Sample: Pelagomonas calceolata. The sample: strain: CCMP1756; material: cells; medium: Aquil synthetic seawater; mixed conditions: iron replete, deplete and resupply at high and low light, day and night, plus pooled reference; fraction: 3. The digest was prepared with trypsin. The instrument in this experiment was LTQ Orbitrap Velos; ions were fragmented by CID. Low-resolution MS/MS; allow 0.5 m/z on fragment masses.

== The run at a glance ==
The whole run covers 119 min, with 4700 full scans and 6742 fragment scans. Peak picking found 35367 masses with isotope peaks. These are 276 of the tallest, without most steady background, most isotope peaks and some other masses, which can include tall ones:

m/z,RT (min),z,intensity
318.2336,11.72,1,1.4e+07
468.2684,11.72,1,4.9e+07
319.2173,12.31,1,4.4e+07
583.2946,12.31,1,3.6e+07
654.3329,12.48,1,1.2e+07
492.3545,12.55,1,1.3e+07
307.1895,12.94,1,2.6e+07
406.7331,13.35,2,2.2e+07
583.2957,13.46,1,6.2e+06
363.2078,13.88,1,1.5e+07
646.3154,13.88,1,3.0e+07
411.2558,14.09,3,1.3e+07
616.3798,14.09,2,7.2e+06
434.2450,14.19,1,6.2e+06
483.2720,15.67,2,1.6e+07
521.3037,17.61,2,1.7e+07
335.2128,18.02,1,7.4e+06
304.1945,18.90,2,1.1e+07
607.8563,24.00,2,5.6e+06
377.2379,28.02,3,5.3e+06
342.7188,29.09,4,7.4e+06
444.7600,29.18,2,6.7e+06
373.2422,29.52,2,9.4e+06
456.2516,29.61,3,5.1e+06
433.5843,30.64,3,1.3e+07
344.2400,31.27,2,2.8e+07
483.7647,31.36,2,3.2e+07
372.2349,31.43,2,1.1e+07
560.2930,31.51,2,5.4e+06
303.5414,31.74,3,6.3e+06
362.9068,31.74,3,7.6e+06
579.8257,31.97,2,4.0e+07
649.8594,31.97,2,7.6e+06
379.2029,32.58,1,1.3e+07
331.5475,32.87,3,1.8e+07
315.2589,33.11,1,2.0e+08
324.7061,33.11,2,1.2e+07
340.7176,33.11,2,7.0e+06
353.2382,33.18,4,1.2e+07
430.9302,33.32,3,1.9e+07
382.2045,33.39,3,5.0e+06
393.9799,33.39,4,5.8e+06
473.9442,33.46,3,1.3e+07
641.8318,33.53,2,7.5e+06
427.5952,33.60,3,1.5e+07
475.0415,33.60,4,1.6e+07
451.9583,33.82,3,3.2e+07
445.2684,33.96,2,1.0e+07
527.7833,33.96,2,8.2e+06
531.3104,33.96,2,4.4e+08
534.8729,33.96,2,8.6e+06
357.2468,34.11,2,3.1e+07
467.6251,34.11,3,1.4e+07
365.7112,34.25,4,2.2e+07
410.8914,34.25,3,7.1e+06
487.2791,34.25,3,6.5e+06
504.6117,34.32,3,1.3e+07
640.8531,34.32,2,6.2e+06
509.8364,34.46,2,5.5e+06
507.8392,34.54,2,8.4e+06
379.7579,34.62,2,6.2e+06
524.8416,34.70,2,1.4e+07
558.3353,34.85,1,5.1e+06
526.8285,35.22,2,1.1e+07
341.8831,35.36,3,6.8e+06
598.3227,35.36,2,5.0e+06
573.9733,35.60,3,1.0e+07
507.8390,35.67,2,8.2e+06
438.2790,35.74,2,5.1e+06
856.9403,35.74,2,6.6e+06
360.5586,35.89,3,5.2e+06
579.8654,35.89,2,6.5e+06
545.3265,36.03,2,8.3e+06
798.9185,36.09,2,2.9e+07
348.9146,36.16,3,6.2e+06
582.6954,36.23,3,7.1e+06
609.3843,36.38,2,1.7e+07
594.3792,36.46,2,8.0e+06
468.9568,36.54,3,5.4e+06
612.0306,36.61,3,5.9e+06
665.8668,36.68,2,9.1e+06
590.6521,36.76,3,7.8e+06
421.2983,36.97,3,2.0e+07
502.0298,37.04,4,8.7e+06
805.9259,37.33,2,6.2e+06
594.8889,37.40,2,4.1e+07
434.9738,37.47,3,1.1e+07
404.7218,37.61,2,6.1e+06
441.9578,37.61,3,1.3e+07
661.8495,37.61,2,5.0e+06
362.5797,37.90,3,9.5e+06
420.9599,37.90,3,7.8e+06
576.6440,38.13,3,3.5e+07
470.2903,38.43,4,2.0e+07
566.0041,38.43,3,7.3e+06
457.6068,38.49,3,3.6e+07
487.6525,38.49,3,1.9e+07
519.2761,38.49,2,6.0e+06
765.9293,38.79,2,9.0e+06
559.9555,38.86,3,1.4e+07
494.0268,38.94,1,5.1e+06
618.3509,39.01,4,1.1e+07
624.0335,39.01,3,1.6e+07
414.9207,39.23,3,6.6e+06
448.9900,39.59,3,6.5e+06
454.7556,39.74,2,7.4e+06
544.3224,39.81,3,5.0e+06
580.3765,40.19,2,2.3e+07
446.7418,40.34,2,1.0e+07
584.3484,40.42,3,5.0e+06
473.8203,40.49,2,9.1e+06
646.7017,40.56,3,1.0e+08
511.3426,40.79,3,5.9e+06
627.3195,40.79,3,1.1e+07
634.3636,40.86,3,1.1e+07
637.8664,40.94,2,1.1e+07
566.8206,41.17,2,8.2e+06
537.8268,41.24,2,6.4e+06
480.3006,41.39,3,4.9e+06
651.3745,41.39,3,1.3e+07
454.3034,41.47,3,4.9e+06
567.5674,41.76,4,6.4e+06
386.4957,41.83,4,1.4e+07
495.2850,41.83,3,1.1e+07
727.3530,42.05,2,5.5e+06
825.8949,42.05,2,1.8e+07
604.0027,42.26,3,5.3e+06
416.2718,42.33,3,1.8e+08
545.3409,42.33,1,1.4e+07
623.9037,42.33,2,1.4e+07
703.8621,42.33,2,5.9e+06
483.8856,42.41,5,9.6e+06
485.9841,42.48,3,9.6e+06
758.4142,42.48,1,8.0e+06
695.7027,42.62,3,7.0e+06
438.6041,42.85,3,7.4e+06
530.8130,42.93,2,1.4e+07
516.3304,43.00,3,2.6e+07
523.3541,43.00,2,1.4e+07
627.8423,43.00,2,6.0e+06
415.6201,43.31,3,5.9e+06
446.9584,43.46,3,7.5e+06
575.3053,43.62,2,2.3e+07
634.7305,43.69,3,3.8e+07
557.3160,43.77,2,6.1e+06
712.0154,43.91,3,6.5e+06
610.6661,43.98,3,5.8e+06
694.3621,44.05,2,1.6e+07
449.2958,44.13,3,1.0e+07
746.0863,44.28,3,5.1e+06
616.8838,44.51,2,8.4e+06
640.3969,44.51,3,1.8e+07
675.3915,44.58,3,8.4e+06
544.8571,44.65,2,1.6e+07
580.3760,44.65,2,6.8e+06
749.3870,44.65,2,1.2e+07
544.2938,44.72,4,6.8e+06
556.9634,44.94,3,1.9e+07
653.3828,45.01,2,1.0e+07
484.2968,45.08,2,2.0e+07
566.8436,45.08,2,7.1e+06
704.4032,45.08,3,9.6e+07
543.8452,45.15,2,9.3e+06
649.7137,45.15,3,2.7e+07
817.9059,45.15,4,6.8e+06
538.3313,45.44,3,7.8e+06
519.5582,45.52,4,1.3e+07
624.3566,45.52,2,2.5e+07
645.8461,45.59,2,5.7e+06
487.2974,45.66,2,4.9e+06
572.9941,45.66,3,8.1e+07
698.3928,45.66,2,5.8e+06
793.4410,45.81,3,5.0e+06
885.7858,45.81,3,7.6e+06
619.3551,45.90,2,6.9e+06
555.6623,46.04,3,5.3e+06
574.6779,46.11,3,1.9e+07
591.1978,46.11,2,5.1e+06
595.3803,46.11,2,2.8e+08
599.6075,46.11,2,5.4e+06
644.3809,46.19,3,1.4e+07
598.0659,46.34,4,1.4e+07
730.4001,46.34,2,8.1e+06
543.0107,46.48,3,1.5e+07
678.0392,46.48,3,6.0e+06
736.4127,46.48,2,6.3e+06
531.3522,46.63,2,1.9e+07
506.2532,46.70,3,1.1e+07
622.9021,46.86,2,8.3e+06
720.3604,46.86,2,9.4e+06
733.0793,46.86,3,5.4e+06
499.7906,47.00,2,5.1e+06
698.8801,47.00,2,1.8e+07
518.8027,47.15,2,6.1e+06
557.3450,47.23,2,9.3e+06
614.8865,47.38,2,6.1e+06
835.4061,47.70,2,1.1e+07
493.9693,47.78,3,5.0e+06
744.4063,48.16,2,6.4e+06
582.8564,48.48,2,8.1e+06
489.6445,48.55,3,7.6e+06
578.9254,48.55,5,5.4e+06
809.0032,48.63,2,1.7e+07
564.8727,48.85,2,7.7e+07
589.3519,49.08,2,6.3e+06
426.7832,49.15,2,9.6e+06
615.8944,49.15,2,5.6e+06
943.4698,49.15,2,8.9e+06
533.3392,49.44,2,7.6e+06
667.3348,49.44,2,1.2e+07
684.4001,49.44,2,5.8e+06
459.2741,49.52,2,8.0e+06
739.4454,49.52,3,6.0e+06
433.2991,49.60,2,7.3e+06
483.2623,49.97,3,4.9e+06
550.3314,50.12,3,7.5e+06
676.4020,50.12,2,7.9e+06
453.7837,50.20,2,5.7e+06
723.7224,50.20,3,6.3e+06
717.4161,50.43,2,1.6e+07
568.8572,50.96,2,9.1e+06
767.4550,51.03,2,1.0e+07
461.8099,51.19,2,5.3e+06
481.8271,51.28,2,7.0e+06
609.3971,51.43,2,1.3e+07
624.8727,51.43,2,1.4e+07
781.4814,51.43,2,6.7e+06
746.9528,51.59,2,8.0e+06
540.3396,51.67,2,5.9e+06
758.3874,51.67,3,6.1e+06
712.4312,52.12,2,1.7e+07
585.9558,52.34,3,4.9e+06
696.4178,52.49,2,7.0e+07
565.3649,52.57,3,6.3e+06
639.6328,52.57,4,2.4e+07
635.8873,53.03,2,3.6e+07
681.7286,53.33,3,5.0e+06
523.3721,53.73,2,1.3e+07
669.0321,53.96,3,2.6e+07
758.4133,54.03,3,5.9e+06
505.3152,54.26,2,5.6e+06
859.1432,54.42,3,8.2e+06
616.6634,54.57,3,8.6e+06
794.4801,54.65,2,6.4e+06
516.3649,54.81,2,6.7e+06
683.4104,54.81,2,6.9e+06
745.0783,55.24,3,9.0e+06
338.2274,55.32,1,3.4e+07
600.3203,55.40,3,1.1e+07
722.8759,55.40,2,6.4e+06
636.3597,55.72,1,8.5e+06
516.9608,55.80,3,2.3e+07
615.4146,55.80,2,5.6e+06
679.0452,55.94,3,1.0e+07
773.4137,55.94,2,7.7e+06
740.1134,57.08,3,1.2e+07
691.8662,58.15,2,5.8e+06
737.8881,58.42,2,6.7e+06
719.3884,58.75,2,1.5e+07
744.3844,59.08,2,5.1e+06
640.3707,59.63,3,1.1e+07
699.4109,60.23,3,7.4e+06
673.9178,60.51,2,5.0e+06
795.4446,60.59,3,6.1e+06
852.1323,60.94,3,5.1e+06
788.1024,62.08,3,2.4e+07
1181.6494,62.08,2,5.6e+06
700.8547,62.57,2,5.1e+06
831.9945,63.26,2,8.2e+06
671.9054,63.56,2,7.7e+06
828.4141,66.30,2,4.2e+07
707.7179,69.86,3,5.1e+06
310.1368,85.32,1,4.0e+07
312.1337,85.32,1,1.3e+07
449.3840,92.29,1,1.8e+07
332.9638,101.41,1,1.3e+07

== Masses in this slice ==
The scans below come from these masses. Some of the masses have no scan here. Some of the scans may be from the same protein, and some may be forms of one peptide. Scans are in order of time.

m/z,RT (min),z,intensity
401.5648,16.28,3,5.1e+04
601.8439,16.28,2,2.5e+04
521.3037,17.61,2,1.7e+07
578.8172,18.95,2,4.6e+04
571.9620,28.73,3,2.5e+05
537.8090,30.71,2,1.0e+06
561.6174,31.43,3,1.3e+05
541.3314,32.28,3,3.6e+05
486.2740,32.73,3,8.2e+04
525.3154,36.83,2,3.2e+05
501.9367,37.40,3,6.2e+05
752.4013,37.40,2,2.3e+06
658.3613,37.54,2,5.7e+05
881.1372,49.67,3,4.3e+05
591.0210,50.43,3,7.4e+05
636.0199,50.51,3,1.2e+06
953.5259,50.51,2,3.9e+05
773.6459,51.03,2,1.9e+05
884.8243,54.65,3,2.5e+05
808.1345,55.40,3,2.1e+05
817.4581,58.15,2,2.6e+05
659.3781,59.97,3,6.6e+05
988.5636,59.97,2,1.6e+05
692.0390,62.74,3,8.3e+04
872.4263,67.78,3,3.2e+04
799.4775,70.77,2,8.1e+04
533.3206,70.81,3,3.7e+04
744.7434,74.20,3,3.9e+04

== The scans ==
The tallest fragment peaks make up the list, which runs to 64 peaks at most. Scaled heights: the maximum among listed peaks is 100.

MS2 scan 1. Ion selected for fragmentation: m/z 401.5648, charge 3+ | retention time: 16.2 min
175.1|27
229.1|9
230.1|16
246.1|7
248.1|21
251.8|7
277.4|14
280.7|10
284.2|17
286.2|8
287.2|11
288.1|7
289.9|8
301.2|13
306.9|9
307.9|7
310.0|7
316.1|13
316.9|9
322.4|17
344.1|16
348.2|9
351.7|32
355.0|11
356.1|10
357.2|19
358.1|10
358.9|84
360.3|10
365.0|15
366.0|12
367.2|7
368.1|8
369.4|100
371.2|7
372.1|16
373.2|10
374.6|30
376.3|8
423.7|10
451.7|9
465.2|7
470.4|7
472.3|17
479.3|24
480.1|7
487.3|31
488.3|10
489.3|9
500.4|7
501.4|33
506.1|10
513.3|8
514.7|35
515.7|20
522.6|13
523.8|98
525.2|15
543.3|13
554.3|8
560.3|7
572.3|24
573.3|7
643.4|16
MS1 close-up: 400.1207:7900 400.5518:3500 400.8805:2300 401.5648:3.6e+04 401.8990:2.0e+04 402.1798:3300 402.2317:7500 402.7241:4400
Putative IDs:
1) (+229.16)-AAEAAAASRR (almost certain)
Peak labels: 175.1 (y_1) | 560.3 (y_5) | 280.7 (y_5++) | 316.1 (y_6++) | 351.7 (y_7++) | 451.7 (y_9++) | 301.2 (b_1) | 372.1 (b_2) | 501.4 (b_3) | 572.3 (b_4) | 643.4 (b_5) | 322.4 (b_5++) | 514.7 (b_9++) | 554.3 (b_4-H2O) | 573.3 (b_4 isotope)

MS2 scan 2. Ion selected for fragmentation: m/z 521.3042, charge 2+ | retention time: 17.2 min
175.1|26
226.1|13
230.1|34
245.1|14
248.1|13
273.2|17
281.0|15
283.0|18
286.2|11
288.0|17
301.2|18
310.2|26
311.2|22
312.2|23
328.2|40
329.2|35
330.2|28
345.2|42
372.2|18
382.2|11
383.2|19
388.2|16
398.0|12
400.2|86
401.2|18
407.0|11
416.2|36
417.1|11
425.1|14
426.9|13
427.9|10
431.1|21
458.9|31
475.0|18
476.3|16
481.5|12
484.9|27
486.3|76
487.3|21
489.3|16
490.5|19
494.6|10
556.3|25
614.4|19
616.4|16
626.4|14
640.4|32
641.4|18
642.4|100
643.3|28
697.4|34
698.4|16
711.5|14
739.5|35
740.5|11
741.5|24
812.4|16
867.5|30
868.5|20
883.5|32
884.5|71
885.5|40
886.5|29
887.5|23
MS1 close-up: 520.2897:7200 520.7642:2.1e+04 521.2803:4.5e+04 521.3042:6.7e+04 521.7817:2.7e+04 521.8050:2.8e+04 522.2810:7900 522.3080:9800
Putative IDs:
1) (+229.16)-AANPGVQR (almost certain)
Peak labels: 175.1 (y_1) | 230.1 (y_4++) | 556.3 (y_5) | 741.5 (y_7) | 301.2 (b_1) | 372.2 (b_2) | 486.3 (b_3) | 640.4 (b_5) | 739.5 (b_6) | 867.5 (b_7) | 286.2 (y_2-NH3) | 273.2 (a_1) | 487.3 (b_3 isotope) | 641.4 (b_5 isotope) | 740.5 (b_6 isotope) | 868.5 (b_7 isotope)

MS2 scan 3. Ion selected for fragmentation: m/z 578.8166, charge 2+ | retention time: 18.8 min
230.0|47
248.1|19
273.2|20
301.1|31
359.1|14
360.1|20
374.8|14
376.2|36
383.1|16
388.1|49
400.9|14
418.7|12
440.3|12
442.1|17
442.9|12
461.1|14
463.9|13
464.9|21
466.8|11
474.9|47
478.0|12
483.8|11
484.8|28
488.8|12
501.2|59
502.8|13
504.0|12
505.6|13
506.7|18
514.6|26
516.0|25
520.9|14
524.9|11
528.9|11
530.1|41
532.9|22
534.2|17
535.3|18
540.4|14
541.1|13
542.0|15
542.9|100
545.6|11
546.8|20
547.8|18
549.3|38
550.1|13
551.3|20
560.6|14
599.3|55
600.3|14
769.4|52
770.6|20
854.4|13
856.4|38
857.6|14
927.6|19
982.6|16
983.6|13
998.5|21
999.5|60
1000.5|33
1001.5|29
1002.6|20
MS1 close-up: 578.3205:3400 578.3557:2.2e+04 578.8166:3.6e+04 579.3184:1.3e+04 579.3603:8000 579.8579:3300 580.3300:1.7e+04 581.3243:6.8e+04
Putative IDs:
1) (+229.16)-ASPNPSAAGR (highly likely)
Peak labels: 461.1 (y_5) | 769.4 (y_8) | 856.4 (y_9) | 301.1 (b_1) | 388.1 (b_2) | 599.3 (b_4) | 854.4 (b_7) | 982.6 (b_9) | 273.2 (a_1) | 360.1 (a_2) | 600.3 (b_4 isotope) | 857.6 (y_9 isotope)

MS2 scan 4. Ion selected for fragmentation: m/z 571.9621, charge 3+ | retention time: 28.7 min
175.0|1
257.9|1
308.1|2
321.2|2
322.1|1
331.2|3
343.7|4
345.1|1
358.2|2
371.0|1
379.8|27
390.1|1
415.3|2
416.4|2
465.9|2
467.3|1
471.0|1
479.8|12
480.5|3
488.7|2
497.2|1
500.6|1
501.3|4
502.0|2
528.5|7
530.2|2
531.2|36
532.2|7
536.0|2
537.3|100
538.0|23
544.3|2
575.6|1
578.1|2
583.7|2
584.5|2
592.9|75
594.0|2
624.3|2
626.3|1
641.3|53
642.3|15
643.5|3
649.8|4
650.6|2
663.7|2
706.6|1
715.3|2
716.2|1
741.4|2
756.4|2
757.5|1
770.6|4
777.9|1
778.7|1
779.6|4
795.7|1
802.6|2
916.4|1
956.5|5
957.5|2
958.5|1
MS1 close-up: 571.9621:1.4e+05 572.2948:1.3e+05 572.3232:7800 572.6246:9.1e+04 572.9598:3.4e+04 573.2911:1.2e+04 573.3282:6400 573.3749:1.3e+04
Putative IDs:
1) (+229.16)-QREDAEDPQLQR (almost certain)
Peak labels: 641.3 (y_5) | 956.5 (y_8) | 379.8 (b_4++) | 415.3 (b_5++) | 479.8 (b_6++) | 537.3 (b_7++) | 649.8 (b_9++) | 770.6 (b_11++) | 741.4 (b_4-NH3) | 642.3 (y_5 isotope) | 957.5 (y_8 isotope)

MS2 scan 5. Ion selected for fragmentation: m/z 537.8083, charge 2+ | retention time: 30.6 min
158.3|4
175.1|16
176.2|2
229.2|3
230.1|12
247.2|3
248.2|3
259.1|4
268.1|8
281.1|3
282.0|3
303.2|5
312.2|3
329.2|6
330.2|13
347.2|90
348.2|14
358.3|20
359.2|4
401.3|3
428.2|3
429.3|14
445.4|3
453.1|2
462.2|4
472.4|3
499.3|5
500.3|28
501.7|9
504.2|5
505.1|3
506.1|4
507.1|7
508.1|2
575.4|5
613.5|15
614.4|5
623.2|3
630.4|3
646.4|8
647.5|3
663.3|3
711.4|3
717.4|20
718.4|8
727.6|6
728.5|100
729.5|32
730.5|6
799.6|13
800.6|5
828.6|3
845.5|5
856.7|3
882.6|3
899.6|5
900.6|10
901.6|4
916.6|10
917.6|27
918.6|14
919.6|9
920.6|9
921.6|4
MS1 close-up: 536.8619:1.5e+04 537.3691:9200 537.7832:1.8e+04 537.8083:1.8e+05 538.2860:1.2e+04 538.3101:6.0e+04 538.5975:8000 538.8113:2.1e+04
Putative IDs:
1) (+229.16)-QAAIDATR (almost certain)
Peak labels: 175.1 (y_1) | 347.2 (y_3) | 462.2 (y_4) | 575.4 (y_5) | 646.4 (y_6) | 717.4 (y_7) | 358.3 (b_1) | 429.3 (b_2) | 500.3 (b_3) | 613.5 (b_4) | 728.5 (b_5) | 799.6 (b_6) | 900.6 (b_7) | 158.3 (y_1-NH3) | 329.2 (y_3-H2O) | 711.4 (b_5-NH3) | 882.6 (b_7-H2O) | 401.3 (a_2) | 472.4 (a_3) | 330.2 (a_1 or y_3-NH3) | 359.2 (b_1 isotope) | 614.4 (b_4 isotope) | 647.5 (y_6 isotope) | 718.4 (y_7 isotope) | 729.5 (b_5 isotope) | 800.6 (b_6 isotope) | 901.6 (b_7 isotope)

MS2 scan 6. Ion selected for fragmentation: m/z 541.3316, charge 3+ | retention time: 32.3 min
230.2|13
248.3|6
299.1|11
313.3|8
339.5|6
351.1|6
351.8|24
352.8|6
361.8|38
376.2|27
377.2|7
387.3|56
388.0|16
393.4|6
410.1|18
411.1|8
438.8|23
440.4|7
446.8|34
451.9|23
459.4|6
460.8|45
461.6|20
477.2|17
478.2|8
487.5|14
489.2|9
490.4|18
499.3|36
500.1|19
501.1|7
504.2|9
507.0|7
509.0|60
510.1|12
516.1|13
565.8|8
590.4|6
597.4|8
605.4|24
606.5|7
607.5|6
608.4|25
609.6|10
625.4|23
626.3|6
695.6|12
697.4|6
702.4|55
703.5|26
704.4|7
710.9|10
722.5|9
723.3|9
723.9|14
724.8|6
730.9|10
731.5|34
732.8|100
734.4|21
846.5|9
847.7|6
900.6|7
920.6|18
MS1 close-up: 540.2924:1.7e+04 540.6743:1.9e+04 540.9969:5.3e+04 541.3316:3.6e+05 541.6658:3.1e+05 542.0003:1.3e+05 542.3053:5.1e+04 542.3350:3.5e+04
Putative IDs:
1) (+229.16)-RAPAPPTPAGTK(+229.16) (almost certain)
Peak labels: 376.2 (y_1) | 477.2 (y_2) | 605.4 (y_4) | 702.4 (y_5) | 351.8 (y_5++) | 900.6 (y_7) | 499.3 (y_8++) | 625.4 (b_4) | 313.3 (b_4++) | 722.5 (b_5) | 361.8 (b_5++) | 410.1 (b_6++) | 920.6 (b_7) | 460.8 (b_7++) | 509.0 (b_8++) | 490.4 (y_8-H2O++) | 608.4 (b_4-NH3) | 451.9 (b_7-H2O++) | 597.4 (a_4) | 377.2 (y_1 isotope) | 606.5 (y_4 isotope) | 609.6 (b_4-NH3 isotope) | 626.3 (b_4 isotope) | 703.5 (y_5 isotope)

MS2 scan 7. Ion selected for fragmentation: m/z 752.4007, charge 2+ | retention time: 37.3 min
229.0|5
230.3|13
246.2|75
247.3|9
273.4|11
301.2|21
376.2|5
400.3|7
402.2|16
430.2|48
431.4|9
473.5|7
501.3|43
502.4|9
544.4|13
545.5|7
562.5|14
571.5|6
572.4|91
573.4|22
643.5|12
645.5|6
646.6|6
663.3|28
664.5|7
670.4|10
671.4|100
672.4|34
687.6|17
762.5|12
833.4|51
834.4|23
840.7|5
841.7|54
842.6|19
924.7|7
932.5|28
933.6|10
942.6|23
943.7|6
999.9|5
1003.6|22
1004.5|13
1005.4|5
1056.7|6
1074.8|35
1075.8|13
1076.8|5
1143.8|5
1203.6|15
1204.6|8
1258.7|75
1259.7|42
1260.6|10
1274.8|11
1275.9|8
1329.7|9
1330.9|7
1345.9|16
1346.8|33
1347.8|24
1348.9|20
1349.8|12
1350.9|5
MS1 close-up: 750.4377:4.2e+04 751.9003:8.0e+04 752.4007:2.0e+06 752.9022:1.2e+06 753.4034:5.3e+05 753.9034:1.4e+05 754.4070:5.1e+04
Putative IDs:
1) (+229.16)-AEAAVAVTGGSDAR (almost certain)
Peak labels: 246.2 (y_2) | 663.3 (y_7) | 762.5 (y_8) | 833.4 (y_9) | 932.5 (y_10) | 1003.6 (y_11) | 1074.8 (y_12) | 1203.6 (y_13) | 301.2 (b_1) | 430.2 (b_2) | 501.3 (b_3) | 572.4 (b_4) | 671.4 (b_5) | 841.7 (b_7) | 942.6 (b_8) | 1056.7 (b_10) | 1143.8 (b_11) | 1258.7 (b_12) | 1329.7 (b_13) | 645.5 (y_7-H2O) | 924.7 (b_8-H2O) | 273.4 (a_1) | 402.2 (a_2) | 473.5 (a_3) | 544.4 (a_4) | 643.5 (a_5) | 431.4 (b_2 isotope) | 573.4 (b_4 isotope) | 672.4 (b_5 isotope) | 834.4 (y_9 isotope) | 842.6 (b_7 isotope) | 933.6 (y_10 isotope) | 943.7 (b_8 isotope) | 1004.5 (y_11 isotope) | 1075.8 (y_12 isotope) | 1204.6 (y_13 isotope) | 1259.7 (b_12 isotope) | 1330.9 (b_13 isotope)

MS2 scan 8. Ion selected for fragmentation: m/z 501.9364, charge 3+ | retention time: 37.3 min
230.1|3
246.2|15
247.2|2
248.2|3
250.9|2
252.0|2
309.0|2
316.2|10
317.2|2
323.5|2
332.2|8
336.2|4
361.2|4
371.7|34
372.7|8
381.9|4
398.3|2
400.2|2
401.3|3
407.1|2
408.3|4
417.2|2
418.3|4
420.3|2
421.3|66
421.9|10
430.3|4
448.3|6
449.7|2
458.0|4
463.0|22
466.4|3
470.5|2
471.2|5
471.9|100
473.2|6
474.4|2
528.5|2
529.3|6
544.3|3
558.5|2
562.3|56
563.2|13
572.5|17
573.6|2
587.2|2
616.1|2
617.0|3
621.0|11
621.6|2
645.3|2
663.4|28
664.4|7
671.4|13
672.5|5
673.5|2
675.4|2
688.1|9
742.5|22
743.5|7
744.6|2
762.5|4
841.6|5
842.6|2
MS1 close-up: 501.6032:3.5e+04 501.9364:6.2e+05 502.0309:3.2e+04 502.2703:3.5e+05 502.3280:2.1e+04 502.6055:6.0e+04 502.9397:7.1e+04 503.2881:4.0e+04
The same neutral mass as scan 7, in a different charge state and at about the same time. The peaks in common include that scan's b_5, b_7, y_2, y_7 and y_8.
Putative IDs:
1) (+229.16)-AEAAVAVTGGSDAR (almost certain)
Peak labels: 246.2 (y_2) | 361.2 (y_3) | 448.3 (y_4) | 562.3 (y_6) | 663.4 (y_7) | 332.2 (y_7++) | 762.5 (y_8) | 381.9 (y_8++) | 671.4 (b_5) | 742.5 (b_6) | 371.7 (b_6++) | 841.6 (b_7) | 421.3 (b_7++) | 471.9 (b_8++) | 463.0 (b_8-H2O++) | 621.0 (b_12-H2O++) | 572.5 (b_11++ or b_4) | 563.2 (y_6 isotope) | 664.4 (y_7 isotope) | 672.5 (b_5 isotope) | 743.5 (b_6 isotope) | 842.6 (b_7 isotope)

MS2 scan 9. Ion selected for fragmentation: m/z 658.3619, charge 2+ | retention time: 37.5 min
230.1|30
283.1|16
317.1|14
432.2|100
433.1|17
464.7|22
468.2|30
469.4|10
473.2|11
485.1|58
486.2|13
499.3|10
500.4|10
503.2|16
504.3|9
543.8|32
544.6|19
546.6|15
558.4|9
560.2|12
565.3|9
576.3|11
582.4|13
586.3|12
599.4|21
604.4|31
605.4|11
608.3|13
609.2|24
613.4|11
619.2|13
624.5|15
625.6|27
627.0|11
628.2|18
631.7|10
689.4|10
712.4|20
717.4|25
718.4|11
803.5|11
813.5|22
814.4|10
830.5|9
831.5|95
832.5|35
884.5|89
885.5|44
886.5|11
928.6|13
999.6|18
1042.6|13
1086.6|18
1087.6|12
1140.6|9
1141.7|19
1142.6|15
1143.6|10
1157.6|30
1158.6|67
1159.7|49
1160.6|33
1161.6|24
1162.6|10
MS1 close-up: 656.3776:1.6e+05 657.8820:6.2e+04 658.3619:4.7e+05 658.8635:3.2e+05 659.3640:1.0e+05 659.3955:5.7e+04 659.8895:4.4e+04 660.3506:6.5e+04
Putative IDs:
1) (+229.16)-SDATLNPGGVR (almost certain)
Peak labels: 485.1 (y_5) | 599.4 (y_6) | 712.4 (y_7) | 884.5 (y_9) | 999.6 (y_10) | 500.4 (y_10++) | 317.1 (b_1) | 432.2 (b_2) | 503.2 (b_3) | 604.4 (b_4) | 717.4 (b_5) | 831.5 (b_6) | 928.6 (b_7) | 1042.6 (b_9) | 1141.7 (b_10) | 468.2 (y_5-NH3) | 586.3 (b_4-H2O) | 576.3 (a_4) | 689.4 (a_5) | 803.5 (a_6) | 813.5 (y_8 or b_6-H2O) | 433.1 (b_2 isotope) | 469.4 (y_5-NH3 isotope) | 486.2 (y_5 isotope) | 605.4 (b_4 isotope) | 718.4 (b_5 isotope) | 832.5 (b_6 isotope) | 885.5 (y_9 isotope) | 1142.6 (b_10 isotope)

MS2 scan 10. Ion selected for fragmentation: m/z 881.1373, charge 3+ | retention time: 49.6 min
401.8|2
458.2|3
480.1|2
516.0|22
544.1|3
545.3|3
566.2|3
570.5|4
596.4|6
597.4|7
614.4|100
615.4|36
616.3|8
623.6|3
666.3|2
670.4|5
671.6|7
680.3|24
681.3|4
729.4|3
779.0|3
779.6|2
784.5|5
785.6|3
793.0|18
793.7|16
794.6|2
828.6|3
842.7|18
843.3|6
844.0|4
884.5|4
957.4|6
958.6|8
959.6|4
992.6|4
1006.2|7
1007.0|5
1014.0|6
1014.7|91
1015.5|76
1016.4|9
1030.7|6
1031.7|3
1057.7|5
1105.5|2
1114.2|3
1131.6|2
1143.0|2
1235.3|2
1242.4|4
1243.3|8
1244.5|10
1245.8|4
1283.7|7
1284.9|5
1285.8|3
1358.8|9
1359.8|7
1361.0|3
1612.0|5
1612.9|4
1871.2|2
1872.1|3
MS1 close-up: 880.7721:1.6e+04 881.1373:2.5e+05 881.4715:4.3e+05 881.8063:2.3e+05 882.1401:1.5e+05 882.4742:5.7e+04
Putative IDs:
1) (+229.16)-EVSTRLDTINPEVTQDPTLQR (almost certain)
Peak labels: 614.4 (y_5) | 729.4 (y_6) | 958.6 (y_8) | 1057.7 (y_9) | 1283.7 (y_11) | 1612.0 (y_14) | 401.8 (b_5++) | 1030.7 (b_7) | 516.0 (b_7++) | 1131.6 (b_8) | 1358.8 (b_10) | 680.3 (b_10++) | 793.0 (b_12++) | 842.7 (b_13++) | 1014.7 (b_16++) | 596.4 (y_5-H2O) | 597.4 (y_5-NH3) | 615.4 (y_5 isotope) | 959.6 (y_8 isotope) | 1031.7 (b_7 isotope) | 1359.8 (b_10 isotope) | 1612.9 (y_14 isotope)

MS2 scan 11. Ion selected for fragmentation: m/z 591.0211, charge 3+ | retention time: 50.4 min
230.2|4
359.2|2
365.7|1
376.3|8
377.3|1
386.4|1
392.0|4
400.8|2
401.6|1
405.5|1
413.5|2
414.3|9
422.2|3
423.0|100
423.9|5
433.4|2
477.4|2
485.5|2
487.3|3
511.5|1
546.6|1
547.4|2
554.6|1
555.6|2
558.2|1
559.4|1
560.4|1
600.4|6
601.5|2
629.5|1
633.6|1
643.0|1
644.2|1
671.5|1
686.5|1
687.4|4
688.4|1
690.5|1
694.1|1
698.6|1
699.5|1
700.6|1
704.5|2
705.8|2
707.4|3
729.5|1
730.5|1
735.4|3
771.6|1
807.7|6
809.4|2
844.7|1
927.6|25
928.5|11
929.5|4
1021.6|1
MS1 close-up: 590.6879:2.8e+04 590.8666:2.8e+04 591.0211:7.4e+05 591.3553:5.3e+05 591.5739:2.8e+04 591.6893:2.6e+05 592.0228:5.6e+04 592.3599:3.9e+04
Putative IDs:
1) (+229.16)-GVVDVLDPTGGRK(+229.16) (more likely than not)
Peak labels: 376.3 (y_1) | 423.0 (y_6++) | 600.4 (b_4) | 927.6 (b_7) | 377.3 (y_1 isotope) | 601.5 (b_4 isotope) | 928.5 (b_7 isotope)

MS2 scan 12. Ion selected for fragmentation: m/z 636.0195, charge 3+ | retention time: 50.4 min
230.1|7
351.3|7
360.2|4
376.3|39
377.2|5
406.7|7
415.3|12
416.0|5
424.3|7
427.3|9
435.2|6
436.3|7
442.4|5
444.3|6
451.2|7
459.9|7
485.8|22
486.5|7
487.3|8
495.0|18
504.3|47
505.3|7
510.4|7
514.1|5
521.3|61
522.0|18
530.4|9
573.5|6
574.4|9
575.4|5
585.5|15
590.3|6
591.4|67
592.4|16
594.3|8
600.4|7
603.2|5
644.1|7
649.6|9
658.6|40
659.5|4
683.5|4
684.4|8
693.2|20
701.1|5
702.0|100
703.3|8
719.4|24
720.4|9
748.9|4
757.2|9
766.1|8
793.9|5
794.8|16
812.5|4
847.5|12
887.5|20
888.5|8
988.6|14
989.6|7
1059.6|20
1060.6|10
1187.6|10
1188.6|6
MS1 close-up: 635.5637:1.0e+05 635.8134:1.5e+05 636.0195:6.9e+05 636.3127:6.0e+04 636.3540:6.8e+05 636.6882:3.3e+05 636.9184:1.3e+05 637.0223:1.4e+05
Putative IDs:
1) (+229.16)-AALDTWTAQQSQK(+229.16) (almost certain)
Peak labels: 376.3 (y_1) | 504.3 (y_2) | 591.4 (y_3) | 719.4 (y_4) | 360.2 (y_4++) | 847.5 (y_5) | 424.3 (y_5++) | 459.9 (y_6++) | 510.4 (y_7++) | 600.4 (b_4) | 887.5 (b_6) | 444.3 (b_6++) | 988.6 (b_7) | 495.0 (b_7++) | 1059.6 (b_8) | 530.4 (b_8++) | 1187.6 (b_9) | 658.6 (b_10++) | 702.0 (b_11++) | 766.1 (b_12++) | 487.3 (y_2-NH3) | 574.4 (y_3-NH3) | 683.5 (b_5-H2O) | 435.2 (b_6-H2O++) | 485.8 (b_7-H2O++) | 521.3 (b_8-H2O++) | 585.5 (b_9-H2O++) | 649.6 (b_10-H2O++) | 693.2 (b_11-H2O++) | 594.3 (b_9++ or y_8-H2O++) | 377.2 (y_1 isotope) | 505.3 (y_2 isotope) | 592.4 (y_3 isotope) | 720.4 (y_4 isotope) | 888.5 (b_6 isotope) | 989.6 (b_7 isotope) | 1060.6 (b_8 isotope) | 1188.6 (b_9 isotope)

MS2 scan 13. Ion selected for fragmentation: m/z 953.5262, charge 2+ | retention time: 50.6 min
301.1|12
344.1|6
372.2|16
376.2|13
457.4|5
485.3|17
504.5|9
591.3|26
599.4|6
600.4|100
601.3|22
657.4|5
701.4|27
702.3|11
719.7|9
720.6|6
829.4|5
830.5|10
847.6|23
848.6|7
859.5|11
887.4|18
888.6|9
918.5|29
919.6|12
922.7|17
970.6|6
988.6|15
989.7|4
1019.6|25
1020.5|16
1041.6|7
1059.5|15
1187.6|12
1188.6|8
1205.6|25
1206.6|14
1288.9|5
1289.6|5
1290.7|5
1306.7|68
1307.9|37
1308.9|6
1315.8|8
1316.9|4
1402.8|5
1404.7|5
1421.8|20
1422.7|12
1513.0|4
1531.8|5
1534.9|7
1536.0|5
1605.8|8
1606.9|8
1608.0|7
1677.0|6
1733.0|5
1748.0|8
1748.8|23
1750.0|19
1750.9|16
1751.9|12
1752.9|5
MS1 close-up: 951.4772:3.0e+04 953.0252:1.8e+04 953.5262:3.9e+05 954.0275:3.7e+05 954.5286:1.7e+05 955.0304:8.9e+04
Same neutral mass as scan 12, at another charge and at about the same time. The peaks in common include that scan's b_4, b_6, b_7, b_8, b_9, y_1, y_3 and y_5.
Putative IDs:
1) (+229.16)-AALDTWTAQQSQK(+229.16) (almost certain)
Peak labels: 376.2 (y_1) | 591.3 (y_3) | 847.6 (y_5) | 918.5 (y_6) | 1019.6 (y_7) | 1205.6 (y_8) | 1306.7 (y_9) | 1421.8 (y_10) | 1534.9 (y_11) | 1605.8 (y_12) | 301.1 (b_1) | 372.2 (b_2) | 485.3 (b_3) | 600.4 (b_4) | 701.4 (b_5) | 887.4 (b_6) | 988.6 (b_7) | 1059.5 (b_8) | 1187.6 (b_9) | 1315.8 (b_10) | 1402.8 (b_11) | 829.4 (y_5-H2O) | 830.5 (y_5-NH3) | 1289.6 (y_9-NH3) | 1404.7 (y_10-NH3) | 970.6 (b_7-H2O) | 1041.6 (b_8-H2O) | 344.1 (a_2) | 457.4 (a_3) | 859.5 (a_6) | 601.3 (b_4 isotope) | 702.3 (b_5 isotope) | 848.6 (y_5 isotope) | 888.6 (b_6 isotope) | 919.6 (y_6 isotope) | 989.7 (b_7 isotope) | 1020.5 (y_7 isotope) | 1206.6 (y_8 isotope) | 1290.7 (y_9-NH3 isotope) | 1307.9 (y_9 isotope) | 1316.9 (b_10 isotope) | 1422.7 (y_10 isotope) | 1536.0 (y_11 isotope) | 1606.9 (y_12 isotope)

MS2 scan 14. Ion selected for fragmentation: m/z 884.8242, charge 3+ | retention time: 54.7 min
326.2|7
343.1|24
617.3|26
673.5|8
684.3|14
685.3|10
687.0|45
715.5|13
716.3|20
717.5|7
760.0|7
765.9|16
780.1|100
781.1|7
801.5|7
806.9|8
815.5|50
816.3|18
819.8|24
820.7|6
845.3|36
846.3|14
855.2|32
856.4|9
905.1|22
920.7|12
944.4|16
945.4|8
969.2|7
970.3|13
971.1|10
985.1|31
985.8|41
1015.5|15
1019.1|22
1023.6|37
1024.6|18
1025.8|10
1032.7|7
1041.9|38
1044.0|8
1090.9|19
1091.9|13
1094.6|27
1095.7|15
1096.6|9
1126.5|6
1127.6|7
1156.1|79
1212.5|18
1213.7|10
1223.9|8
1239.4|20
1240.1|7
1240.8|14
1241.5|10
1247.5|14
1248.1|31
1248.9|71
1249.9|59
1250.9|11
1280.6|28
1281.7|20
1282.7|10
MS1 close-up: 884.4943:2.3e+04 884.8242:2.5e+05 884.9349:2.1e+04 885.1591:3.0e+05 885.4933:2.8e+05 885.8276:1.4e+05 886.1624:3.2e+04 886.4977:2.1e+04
Putative IDs:
1) (+229.16)-GNSEVEVAK(+229.16)GEAPLELVEPAR (almost certain)
Peak labels: 343.1 (y_3) | 684.3 (y_6) | 1023.6 (y_9) | 1094.6 (y_10) | 1280.6 (y_12) | 819.8 (y_13++) | 855.2 (y_14++) | 969.2 (y_16++) | 1126.5 (y_19++) | 617.3 (b_4) | 716.3 (b_5) | 845.3 (b_6) | 944.4 (b_7) | 1015.5 (b_8) | 687.0 (b_9++) | 715.5 (b_10++) | 780.1 (b_11++) | 815.5 (b_12++) | 920.7 (b_14++) | 985.1 (b_15++) | 1041.9 (b_16++) | 1090.9 (b_17++) | 1156.1 (b_18++) | 1240.1 (b_20++) | 326.2 (y_3-NH3) | 1032.7 (b_16-H2O++) | 846.3 (b_6 isotope) | 945.4 (b_7 isotope) | 1024.6 (y_9 isotope) | 1095.7 (y_10 isotope) | 1281.7 (y_12 isotope)

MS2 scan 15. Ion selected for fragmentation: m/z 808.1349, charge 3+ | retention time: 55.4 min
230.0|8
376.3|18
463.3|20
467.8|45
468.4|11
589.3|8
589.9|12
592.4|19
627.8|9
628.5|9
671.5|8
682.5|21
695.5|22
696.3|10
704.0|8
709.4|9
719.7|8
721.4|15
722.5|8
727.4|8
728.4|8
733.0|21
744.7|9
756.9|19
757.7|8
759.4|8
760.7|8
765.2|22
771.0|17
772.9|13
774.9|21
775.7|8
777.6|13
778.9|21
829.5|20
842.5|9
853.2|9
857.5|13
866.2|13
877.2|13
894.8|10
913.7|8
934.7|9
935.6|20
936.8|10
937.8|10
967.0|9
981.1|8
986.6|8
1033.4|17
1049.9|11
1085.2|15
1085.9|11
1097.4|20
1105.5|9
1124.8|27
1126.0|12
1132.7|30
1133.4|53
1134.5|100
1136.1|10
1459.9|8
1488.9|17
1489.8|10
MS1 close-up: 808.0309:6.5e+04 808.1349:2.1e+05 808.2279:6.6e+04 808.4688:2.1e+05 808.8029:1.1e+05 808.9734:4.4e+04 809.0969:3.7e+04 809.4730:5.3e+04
Putative IDs:
1) (+42.01)-ALSK(+229.16)GEQFLQDNK(+229.16)SK(+229.16) (highly likely)
Peak labels: 376.3 (y_1) | 463.3 (y_2) | 934.7 (y_4) | 467.8 (y_4++) | 1049.9 (y_5) | 719.7 (y_8++) | 704.0 (y_12+++) | 733.0 (y_13+++) | 671.5 (b_4) | 728.4 (b_5) | 857.5 (b_6) | 1132.7 (b_8) | 1488.9 (b_11) | 829.5 (a_6) | 1489.8 (b_11 isotope)

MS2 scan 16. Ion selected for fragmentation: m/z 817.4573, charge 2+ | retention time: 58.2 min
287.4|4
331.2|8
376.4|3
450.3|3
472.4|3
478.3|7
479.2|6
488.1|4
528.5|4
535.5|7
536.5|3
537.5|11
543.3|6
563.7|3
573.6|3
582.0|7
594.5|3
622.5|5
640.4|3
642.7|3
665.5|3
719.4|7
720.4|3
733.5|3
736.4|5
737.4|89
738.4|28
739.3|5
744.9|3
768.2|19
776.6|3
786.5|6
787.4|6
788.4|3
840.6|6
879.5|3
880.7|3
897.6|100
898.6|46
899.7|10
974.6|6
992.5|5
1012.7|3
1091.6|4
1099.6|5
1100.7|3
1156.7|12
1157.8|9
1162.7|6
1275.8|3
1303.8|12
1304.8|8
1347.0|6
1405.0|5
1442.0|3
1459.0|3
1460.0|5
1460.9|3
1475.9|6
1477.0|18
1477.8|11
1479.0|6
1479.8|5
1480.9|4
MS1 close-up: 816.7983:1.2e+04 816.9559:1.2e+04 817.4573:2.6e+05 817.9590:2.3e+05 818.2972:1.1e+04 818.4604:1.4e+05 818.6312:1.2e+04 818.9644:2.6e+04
Putative IDs:
1) (+229.16)-TFGSDGPTVALALR (almost certain)
Peak labels: 472.4 (y_4) | 543.3 (y_5) | 840.6 (y_8) | 897.6 (y_9) | 1012.7 (y_10) | 1156.7 (y_12) | 1303.8 (y_13) | 331.2 (b_1) | 478.3 (b_2) | 535.5 (b_3) | 622.5 (b_4) | 737.4 (b_5) | 992.5 (b_8) | 1091.6 (b_9) | 1162.7 (b_10) | 1275.8 (b_11) | 1460.0 (b_13) | 879.5 (y_9-H2O) | 719.4 (b_5-H2O) | 776.6 (b_6-H2O) | 974.6 (b_8-H2O) | 1442.0 (b_13-H2O) | 450.3 (a_2) | 536.5 (b_3 isotope) | 738.4 (b_5 isotope) | 898.6 (y_9 isotope) | 1157.8 (y_12 isotope) | 1304.8 (y_13 isotope) | 1460.9 (b_13 isotope)

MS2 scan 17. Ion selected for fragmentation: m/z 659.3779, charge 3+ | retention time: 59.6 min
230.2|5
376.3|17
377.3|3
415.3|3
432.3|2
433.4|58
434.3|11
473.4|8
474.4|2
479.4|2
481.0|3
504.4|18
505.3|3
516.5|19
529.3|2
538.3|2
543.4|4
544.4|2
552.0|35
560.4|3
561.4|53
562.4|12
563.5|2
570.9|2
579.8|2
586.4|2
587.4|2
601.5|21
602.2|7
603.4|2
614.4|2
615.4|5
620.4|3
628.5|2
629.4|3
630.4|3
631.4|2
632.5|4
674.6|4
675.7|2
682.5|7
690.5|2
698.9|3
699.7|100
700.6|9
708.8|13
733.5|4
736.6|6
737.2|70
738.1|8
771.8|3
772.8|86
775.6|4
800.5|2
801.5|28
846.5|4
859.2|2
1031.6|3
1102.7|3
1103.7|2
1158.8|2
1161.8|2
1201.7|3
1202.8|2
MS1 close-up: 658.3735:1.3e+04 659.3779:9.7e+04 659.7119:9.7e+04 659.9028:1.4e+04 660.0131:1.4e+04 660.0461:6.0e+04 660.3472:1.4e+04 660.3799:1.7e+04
Putative IDs:
1) (+229.16)-AGPAGVYDAAVTLGAGK(+229.16) (almost certain)
Peak labels: 376.3 (y_1) | 433.4 (y_2) | 504.4 (y_3) | 561.4 (y_4) | 674.6 (y_5) | 775.6 (y_6) | 473.4 (y_8++) | 682.5 (b_6) | 481.0 (b_8++) | 1031.6 (b_9) | 516.5 (b_9++) | 1102.7 (b_10) | 552.0 (b_10++) | 1201.7 (b_11) | 601.5 (b_11++) | 708.8 (b_13++) | 737.2 (b_14++) | 772.8 (b_15++) | 415.3 (y_2-H2O) | 699.7 (b_13-H2O++) | 377.3 (y_1 isotope) | 434.3 (y_2 isotope) | 505.3 (y_3 isotope) | 562.4 (y_4 isotope) | 675.7 (y_5 isotope) | 1103.7 (b_10 isotope) | 1202.8 (b_11 isotope)

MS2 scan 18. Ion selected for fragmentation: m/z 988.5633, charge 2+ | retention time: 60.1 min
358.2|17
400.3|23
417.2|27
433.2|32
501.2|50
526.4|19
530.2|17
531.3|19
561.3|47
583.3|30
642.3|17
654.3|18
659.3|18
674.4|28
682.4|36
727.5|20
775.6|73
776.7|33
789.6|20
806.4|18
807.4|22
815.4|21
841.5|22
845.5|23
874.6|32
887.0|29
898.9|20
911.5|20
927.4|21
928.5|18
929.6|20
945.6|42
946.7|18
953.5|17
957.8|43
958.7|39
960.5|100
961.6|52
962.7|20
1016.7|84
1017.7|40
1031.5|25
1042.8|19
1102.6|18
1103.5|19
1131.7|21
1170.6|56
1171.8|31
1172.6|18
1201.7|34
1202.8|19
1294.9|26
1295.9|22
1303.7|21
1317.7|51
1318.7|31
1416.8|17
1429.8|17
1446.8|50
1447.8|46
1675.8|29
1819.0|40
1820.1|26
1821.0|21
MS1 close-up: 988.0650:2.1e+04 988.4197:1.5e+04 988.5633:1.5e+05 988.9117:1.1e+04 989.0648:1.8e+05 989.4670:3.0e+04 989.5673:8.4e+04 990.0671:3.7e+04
The same neutral mass as scan 17, in a different charge state. Shared peaks include scan 17's b_6, b_9, b_10, b_11, y_2, y_4, y_5 and y_6.
Putative IDs:
1) (+229.16)-AGPAGVYDAAVTLGAGK(+229.16) (almost certain)
Peak labels: 433.2 (y_2) | 561.3 (y_4) | 674.4 (y_5) | 775.6 (y_6) | 874.6 (y_7) | 945.6 (y_8) | 1016.7 (y_9) | 1131.7 (y_10) | 1675.8 (y_16) | 358.2 (b_2) | 526.4 (b_4) | 583.3 (b_5) | 682.4 (b_6) | 845.5 (b_7) | 960.5 (b_8) | 1031.5 (b_9) | 1102.6 (b_10) | 1201.7 (b_11) | 654.3 (a_6) | 776.7 (y_6 isotope) | 946.7 (y_8 isotope) | 961.6 (b_8 isotope) | 1017.7 (y_9 isotope) | 1202.8 (b_11 isotope)

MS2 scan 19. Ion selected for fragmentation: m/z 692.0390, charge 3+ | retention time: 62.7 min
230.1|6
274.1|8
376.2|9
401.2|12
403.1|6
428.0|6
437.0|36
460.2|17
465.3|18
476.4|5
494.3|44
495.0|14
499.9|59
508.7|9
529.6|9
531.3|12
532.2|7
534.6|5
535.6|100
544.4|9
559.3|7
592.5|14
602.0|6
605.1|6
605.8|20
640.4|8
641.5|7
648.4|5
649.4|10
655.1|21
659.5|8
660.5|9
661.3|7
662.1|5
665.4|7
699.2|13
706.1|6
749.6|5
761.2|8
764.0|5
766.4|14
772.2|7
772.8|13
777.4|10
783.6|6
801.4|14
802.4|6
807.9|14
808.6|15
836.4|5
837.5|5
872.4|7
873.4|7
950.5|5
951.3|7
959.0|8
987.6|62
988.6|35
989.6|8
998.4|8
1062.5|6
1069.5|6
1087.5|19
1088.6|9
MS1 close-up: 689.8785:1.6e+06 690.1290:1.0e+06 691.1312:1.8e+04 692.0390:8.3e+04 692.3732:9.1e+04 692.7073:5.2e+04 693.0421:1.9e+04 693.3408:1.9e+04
Putative IDs:
1) (+229.16)-AEEELAGSAPLVFAGEVR (almost certain)
Peak labels: 274.1 (y_2) | 403.1 (y_3) | 460.2 (y_4) | 531.3 (y_5) | 777.4 (y_7) | 987.6 (y_9) | 494.3 (y_9++) | 529.6 (y_10++) | 602.0 (y_12++) | 559.3 (b_3) | 801.4 (b_5) | 872.4 (b_6) | 437.0 (b_6++) | 465.3 (b_7++) | 1087.5 (b_9) | 544.4 (b_9++) | 649.4 (b_11++) | 699.2 (b_12++) | 772.8 (b_13++) | 807.9 (b_14++) | 836.4 (b_15++) | 950.5 (b_17++) | 998.4 (b_8-H2O) | 1069.5 (b_9-H2O) | 535.6 (b_9-H2O++) | 640.4 (b_11-H2O++) | 802.4 (b_5 isotope) | 988.6 (y_9 isotope) | 1088.6 (b_9 isotope)

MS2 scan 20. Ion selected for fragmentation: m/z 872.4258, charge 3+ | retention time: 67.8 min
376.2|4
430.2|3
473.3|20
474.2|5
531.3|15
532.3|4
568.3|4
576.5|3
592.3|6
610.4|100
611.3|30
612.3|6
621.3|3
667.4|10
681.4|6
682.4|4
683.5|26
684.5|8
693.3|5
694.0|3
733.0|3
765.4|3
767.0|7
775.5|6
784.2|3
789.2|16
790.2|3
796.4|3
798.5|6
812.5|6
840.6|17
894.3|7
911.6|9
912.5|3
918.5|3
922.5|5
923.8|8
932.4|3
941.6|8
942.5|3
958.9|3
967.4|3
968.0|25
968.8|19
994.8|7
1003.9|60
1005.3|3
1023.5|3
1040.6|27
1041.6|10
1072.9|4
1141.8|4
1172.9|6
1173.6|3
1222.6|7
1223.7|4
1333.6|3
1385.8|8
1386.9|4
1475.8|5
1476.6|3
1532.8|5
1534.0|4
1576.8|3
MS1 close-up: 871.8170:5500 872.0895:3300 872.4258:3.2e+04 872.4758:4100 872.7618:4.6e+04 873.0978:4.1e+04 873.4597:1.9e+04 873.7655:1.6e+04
Putative IDs:
1) (+229.16)-SLTPFFGDGAYFSEDAAPPGSPR (almost certain)
Peak labels: 610.4 (y_6) | 681.4 (y_7) | 733.0 (y_14++) | 430.2 (b_2) | 531.3 (b_3) | 775.5 (b_5) | 922.5 (b_6) | 1222.6 (b_10) | 1385.8 (b_11) | 1532.8 (b_12) | 767.0 (b_12++) | 932.4 (b_15++) | 968.0 (b_16++) | 1003.9 (b_17++) | 592.3 (y_6-H2O) | 958.9 (b_16-H2O++) | 532.3 (b_3 isotope) | 611.3 (y_6 isotope) | 1223.7 (b_10 isotope) | 1386.9 (b_11 isotope) | 1534.0 (b_12 isotope)

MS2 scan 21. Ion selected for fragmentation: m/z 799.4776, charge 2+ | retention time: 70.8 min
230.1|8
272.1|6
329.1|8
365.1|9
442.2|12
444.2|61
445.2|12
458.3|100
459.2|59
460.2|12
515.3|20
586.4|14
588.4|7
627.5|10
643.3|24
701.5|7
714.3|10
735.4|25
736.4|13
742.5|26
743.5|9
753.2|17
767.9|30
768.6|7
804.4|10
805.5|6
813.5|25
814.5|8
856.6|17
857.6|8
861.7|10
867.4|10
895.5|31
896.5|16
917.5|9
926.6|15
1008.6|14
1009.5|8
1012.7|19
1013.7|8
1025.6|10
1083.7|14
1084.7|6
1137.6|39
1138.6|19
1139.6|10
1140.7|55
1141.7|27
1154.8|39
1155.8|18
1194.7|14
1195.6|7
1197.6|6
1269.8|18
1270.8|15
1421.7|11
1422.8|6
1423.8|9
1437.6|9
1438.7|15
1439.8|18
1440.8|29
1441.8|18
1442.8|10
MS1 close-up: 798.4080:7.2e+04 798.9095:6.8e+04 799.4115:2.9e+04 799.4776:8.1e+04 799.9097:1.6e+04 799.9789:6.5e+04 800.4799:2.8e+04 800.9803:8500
Putative IDs:
1) (+229.16)-VDAAGVALVDGILR (almost certain)
Peak labels: 458.3 (y_4) | 856.6 (y_8) | 1012.7 (y_10) | 1083.7 (y_11) | 1154.8 (y_12) | 1269.8 (y_13) | 329.1 (b_1) | 444.2 (b_2) | 515.3 (b_3) | 586.4 (b_4) | 643.3 (b_5) | 742.5 (b_6) | 813.5 (b_7) | 926.6 (b_8) | 1025.6 (b_9) | 1140.7 (b_10) | 1197.6 (b_11) | 1423.8 (b_13) | 768.6 (y_7-NH3) | 445.2 (b_2 isotope) | 743.5 (b_6 isotope) | 814.5 (b_7 isotope) | 857.6 (y_8 isotope) | 1013.7 (y_10 isotope) | 1084.7 (y_11 isotope) | 1141.7 (b_10 isotope) | 1155.8 (y_12 isotope) | 1270.8 (y_13 isotope)

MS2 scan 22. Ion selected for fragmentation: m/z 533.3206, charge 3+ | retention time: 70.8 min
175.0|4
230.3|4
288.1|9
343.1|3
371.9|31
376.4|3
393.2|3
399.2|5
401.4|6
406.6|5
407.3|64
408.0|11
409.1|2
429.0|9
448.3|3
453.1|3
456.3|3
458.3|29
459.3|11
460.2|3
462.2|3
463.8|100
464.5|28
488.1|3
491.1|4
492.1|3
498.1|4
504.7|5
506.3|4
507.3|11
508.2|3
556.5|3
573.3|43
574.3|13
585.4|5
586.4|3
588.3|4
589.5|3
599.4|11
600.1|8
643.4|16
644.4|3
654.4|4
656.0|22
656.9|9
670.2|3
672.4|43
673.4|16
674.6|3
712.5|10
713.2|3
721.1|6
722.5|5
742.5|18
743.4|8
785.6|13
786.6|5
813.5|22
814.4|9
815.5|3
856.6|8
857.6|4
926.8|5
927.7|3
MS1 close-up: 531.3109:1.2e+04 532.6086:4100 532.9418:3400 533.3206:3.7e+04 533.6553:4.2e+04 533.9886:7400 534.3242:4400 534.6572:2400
The same neutral mass as scan 21, in a different charge state and at about the same time. Shared peaks include that scan's b_5, b_6, b_7, y_4 and y_8.
Putative IDs:
1) (+229.16)-VDAAGVALVDGILR (almost certain)
Peak labels: 175.0 (y_1) | 288.1 (y_2) | 401.4 (y_3) | 458.3 (y_4) | 573.3 (y_5) | 672.4 (y_6) | 785.6 (y_7) | 393.2 (y_7++) | 856.6 (y_8) | 429.0 (y_8++) | 643.4 (b_5) | 742.5 (b_6) | 371.9 (b_6++) | 813.5 (b_7) | 407.3 (b_7++) | 463.8 (b_8++) | 599.4 (b_11++) | 656.0 (b_12++) | 712.5 (b_13++) | 654.4 (y_6-H2O) | 459.3 (y_4 isotope) | 574.3 (y_5 isotope) | 644.4 (b_5 isotope) | 673.4 (y_6 isotope) | 743.4 (b_6 isotope) | 786.6 (y_7 isotope) | 814.4 (b_7 isotope) | 857.6 (y_8 isotope)

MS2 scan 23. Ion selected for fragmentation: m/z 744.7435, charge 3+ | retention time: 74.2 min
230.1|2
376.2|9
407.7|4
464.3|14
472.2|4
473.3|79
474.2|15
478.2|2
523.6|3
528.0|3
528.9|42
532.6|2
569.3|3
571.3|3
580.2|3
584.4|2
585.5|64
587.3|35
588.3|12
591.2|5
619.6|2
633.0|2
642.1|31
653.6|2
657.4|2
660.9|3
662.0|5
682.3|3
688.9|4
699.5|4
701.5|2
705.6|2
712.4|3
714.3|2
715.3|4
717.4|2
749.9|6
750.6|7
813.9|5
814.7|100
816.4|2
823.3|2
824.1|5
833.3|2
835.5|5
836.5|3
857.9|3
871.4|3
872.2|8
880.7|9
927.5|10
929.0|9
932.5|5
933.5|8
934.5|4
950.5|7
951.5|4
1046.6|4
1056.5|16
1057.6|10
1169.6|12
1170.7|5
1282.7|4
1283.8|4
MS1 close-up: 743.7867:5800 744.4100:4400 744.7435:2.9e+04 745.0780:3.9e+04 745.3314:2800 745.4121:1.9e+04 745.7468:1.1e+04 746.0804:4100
Putative IDs:
1) (+229.16)-ASPDDVIEILDTFNPK(+229.16) (almost certain)
Peak labels: 376.2 (y_1) | 473.3 (y_2) | 587.3 (y_3) | 835.5 (y_5) | 950.5 (y_6) | 653.6 (y_9++) | 715.3 (b_5) | 927.5 (b_7) | 464.3 (b_7++) | 1056.5 (b_8) | 528.9 (b_8++) | 1169.6 (b_9) | 585.5 (b_9++) | 1282.7 (b_10) | 642.1 (b_10++) | 699.5 (b_11++) | 749.9 (b_12++) | 880.7 (b_14++) | 929.0 (b_15++) | 717.4 (y_4-NH3) | 932.5 (y_6-H2O) | 933.5 (y_6-NH3) | 1046.6 (y_7-NH3) | 814.7 (b_13-H2O++) | 871.4 (b_14-H2O++) | 474.2 (y_2 isotope) | 588.3 (y_3 isotope) | 836.5 (y_5 isotope) | 934.5 (y_6-NH3 isotope) | 951.5 (y_6 isotope) | 1057.6 (b_8 isotope) | 1170.7 (b_9 isotope) | 1283.8 (b_10 isotope)

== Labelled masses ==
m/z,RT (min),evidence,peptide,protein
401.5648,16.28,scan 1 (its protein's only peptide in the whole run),(+229.16)-AAEAAAASRR,AAA+ ATPase domain-containing protein (A0A8J2SN09) (rests on one peptide)
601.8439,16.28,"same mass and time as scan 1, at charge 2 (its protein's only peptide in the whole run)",(+229.16)-AAEAAAASRR,AAA+ ATPase domain-containing protein (A0A8J2SN09) (rests on one peptide)
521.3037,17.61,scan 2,(+229.16)-AANPGVQR,Formate/nitrite transporter (A0A8J2WZZ1)
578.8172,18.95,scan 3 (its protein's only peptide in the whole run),(+229.16)-ASPNPSAAGR,Uncharacterized protein (A0A8J2SZD7) (rests on one peptide)
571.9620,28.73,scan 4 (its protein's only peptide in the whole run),(+229.16)-QREDAEDPQLQR,Uncharacterized protein (A0A8J2SQ66) (rests on one peptide)
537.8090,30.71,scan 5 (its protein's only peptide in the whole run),(+229.16)-QAAIDATR,MI domain-containing protein (A0A6S8U452) (rests on one peptide)
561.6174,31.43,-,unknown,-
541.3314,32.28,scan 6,(+229.16)-RAPAPPTPAGTK(+229.16),FHA domain-containing protein (A0A7S3ZNZ0)
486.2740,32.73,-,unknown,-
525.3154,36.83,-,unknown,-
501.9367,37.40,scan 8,(+229.16)-AEAAVAVTGGSDAR,Formate/nitrite transporter (A0A8J2WZZ1)
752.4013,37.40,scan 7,(+229.16)-AEAAVAVTGGSDAR,Formate/nitrite transporter (A0A8J2WZZ1)
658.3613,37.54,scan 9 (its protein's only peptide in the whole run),(+229.16)-SDATLNPGGVR,C3H1-type domain-containing protein (A0A8J2SC50) (rests on one peptide)
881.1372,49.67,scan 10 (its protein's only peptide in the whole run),(+229.16)-EVSTRLDTINPEVTQDPTLQR,TFIIS-type domain-containing protein (A0A8J2SHE2) (rests on one peptide)
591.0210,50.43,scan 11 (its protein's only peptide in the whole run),(+229.16)-GVVDVLDPTGGRK(+229.16) (uncertain),"Macrocin O-methyltransferase (A0A7S4E898), if the peptide is right (rests on one peptide)"
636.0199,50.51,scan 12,(+229.16)-AALDTWTAQQSQK(+229.16),peptidylprolyl isomerase (A0A8J2S6H1)
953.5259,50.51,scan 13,(+229.16)-AALDTWTAQQSQK(+229.16),peptidylprolyl isomerase (A0A8J2S6H1)
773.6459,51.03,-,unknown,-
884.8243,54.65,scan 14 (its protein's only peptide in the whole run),(+229.16)-GNSEVEVAK(+229.16)GEAPLELVEPAR,Uncharacterized protein (A0A7S4A672) (rests on one peptide)
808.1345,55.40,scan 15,(+42.01)-ALSK(+229.16)GEQFLQDNK(+229.16)SK(+229.16),peptidylprolyl isomerase (A0A8J2S6H1)
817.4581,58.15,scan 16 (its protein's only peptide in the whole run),(+229.16)-TFGSDGPTVALALR,Uncharacterized protein (A0A7S3ZPK2) (rests on one peptide)
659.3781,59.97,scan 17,(+229.16)-AGPAGVYDAAVTLGAGK(+229.16),Formate/nitrite transporter (A0A8J2WZZ1)
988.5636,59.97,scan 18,(+229.16)-AGPAGVYDAAVTLGAGK(+229.16),Formate/nitrite transporter (A0A8J2WZZ1)
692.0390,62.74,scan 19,(+229.16)-AEEELAGSAPLVFAGEVR,Phospho-2-dehydro-3-deoxyheptonate aldolase (A0A7S4A0X9)
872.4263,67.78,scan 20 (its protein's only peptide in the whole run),(+229.16)-SLTPFFGDGAYFSEDAAPPGSPR,lycopene beta-cyclase (A0A7S3ZM03) (rests on one peptide)
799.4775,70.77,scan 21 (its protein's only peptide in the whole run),(+229.16)-VDAAGVALVDGILR,Glucosidase II subunit alpha (A0A8J2SDJ4) (rests on one peptide)
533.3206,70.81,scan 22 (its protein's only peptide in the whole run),(+229.16)-VDAAGVALVDGILR,Glucosidase II subunit alpha (A0A8J2SDJ4) (rests on one peptide)
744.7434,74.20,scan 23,(+229.16)-ASPDDVIEILDTFNPK(+229.16),Phospho-2-dehydro-3-deoxyheptonate aldolase (A0A7S4A0X9)

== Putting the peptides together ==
- Scans 2, 7, 8, 17 and 18: 3 peptides of Formate/nitrite transporter (PECAL_4P16880, A0A8J2WZZ1). These scans cover residues 36-66 and 104-111 of its 301 residues.
- Scans 12, 13 and 15: 2 peptides of peptidylprolyl isomerase (PECAL_1P10620, A0A8J2S6H1). These scans cover residues 2-16 and 183-195 of its 343 residues.
- Scans 19 and 23: 2 peptides of Phospho-2-dehydro-3-deoxyheptonate aldolase (PCAL00307_LOCUS15689, A0A7S4A0X9). These scans cover residues 131-148 and 396-411 of its 560 residues.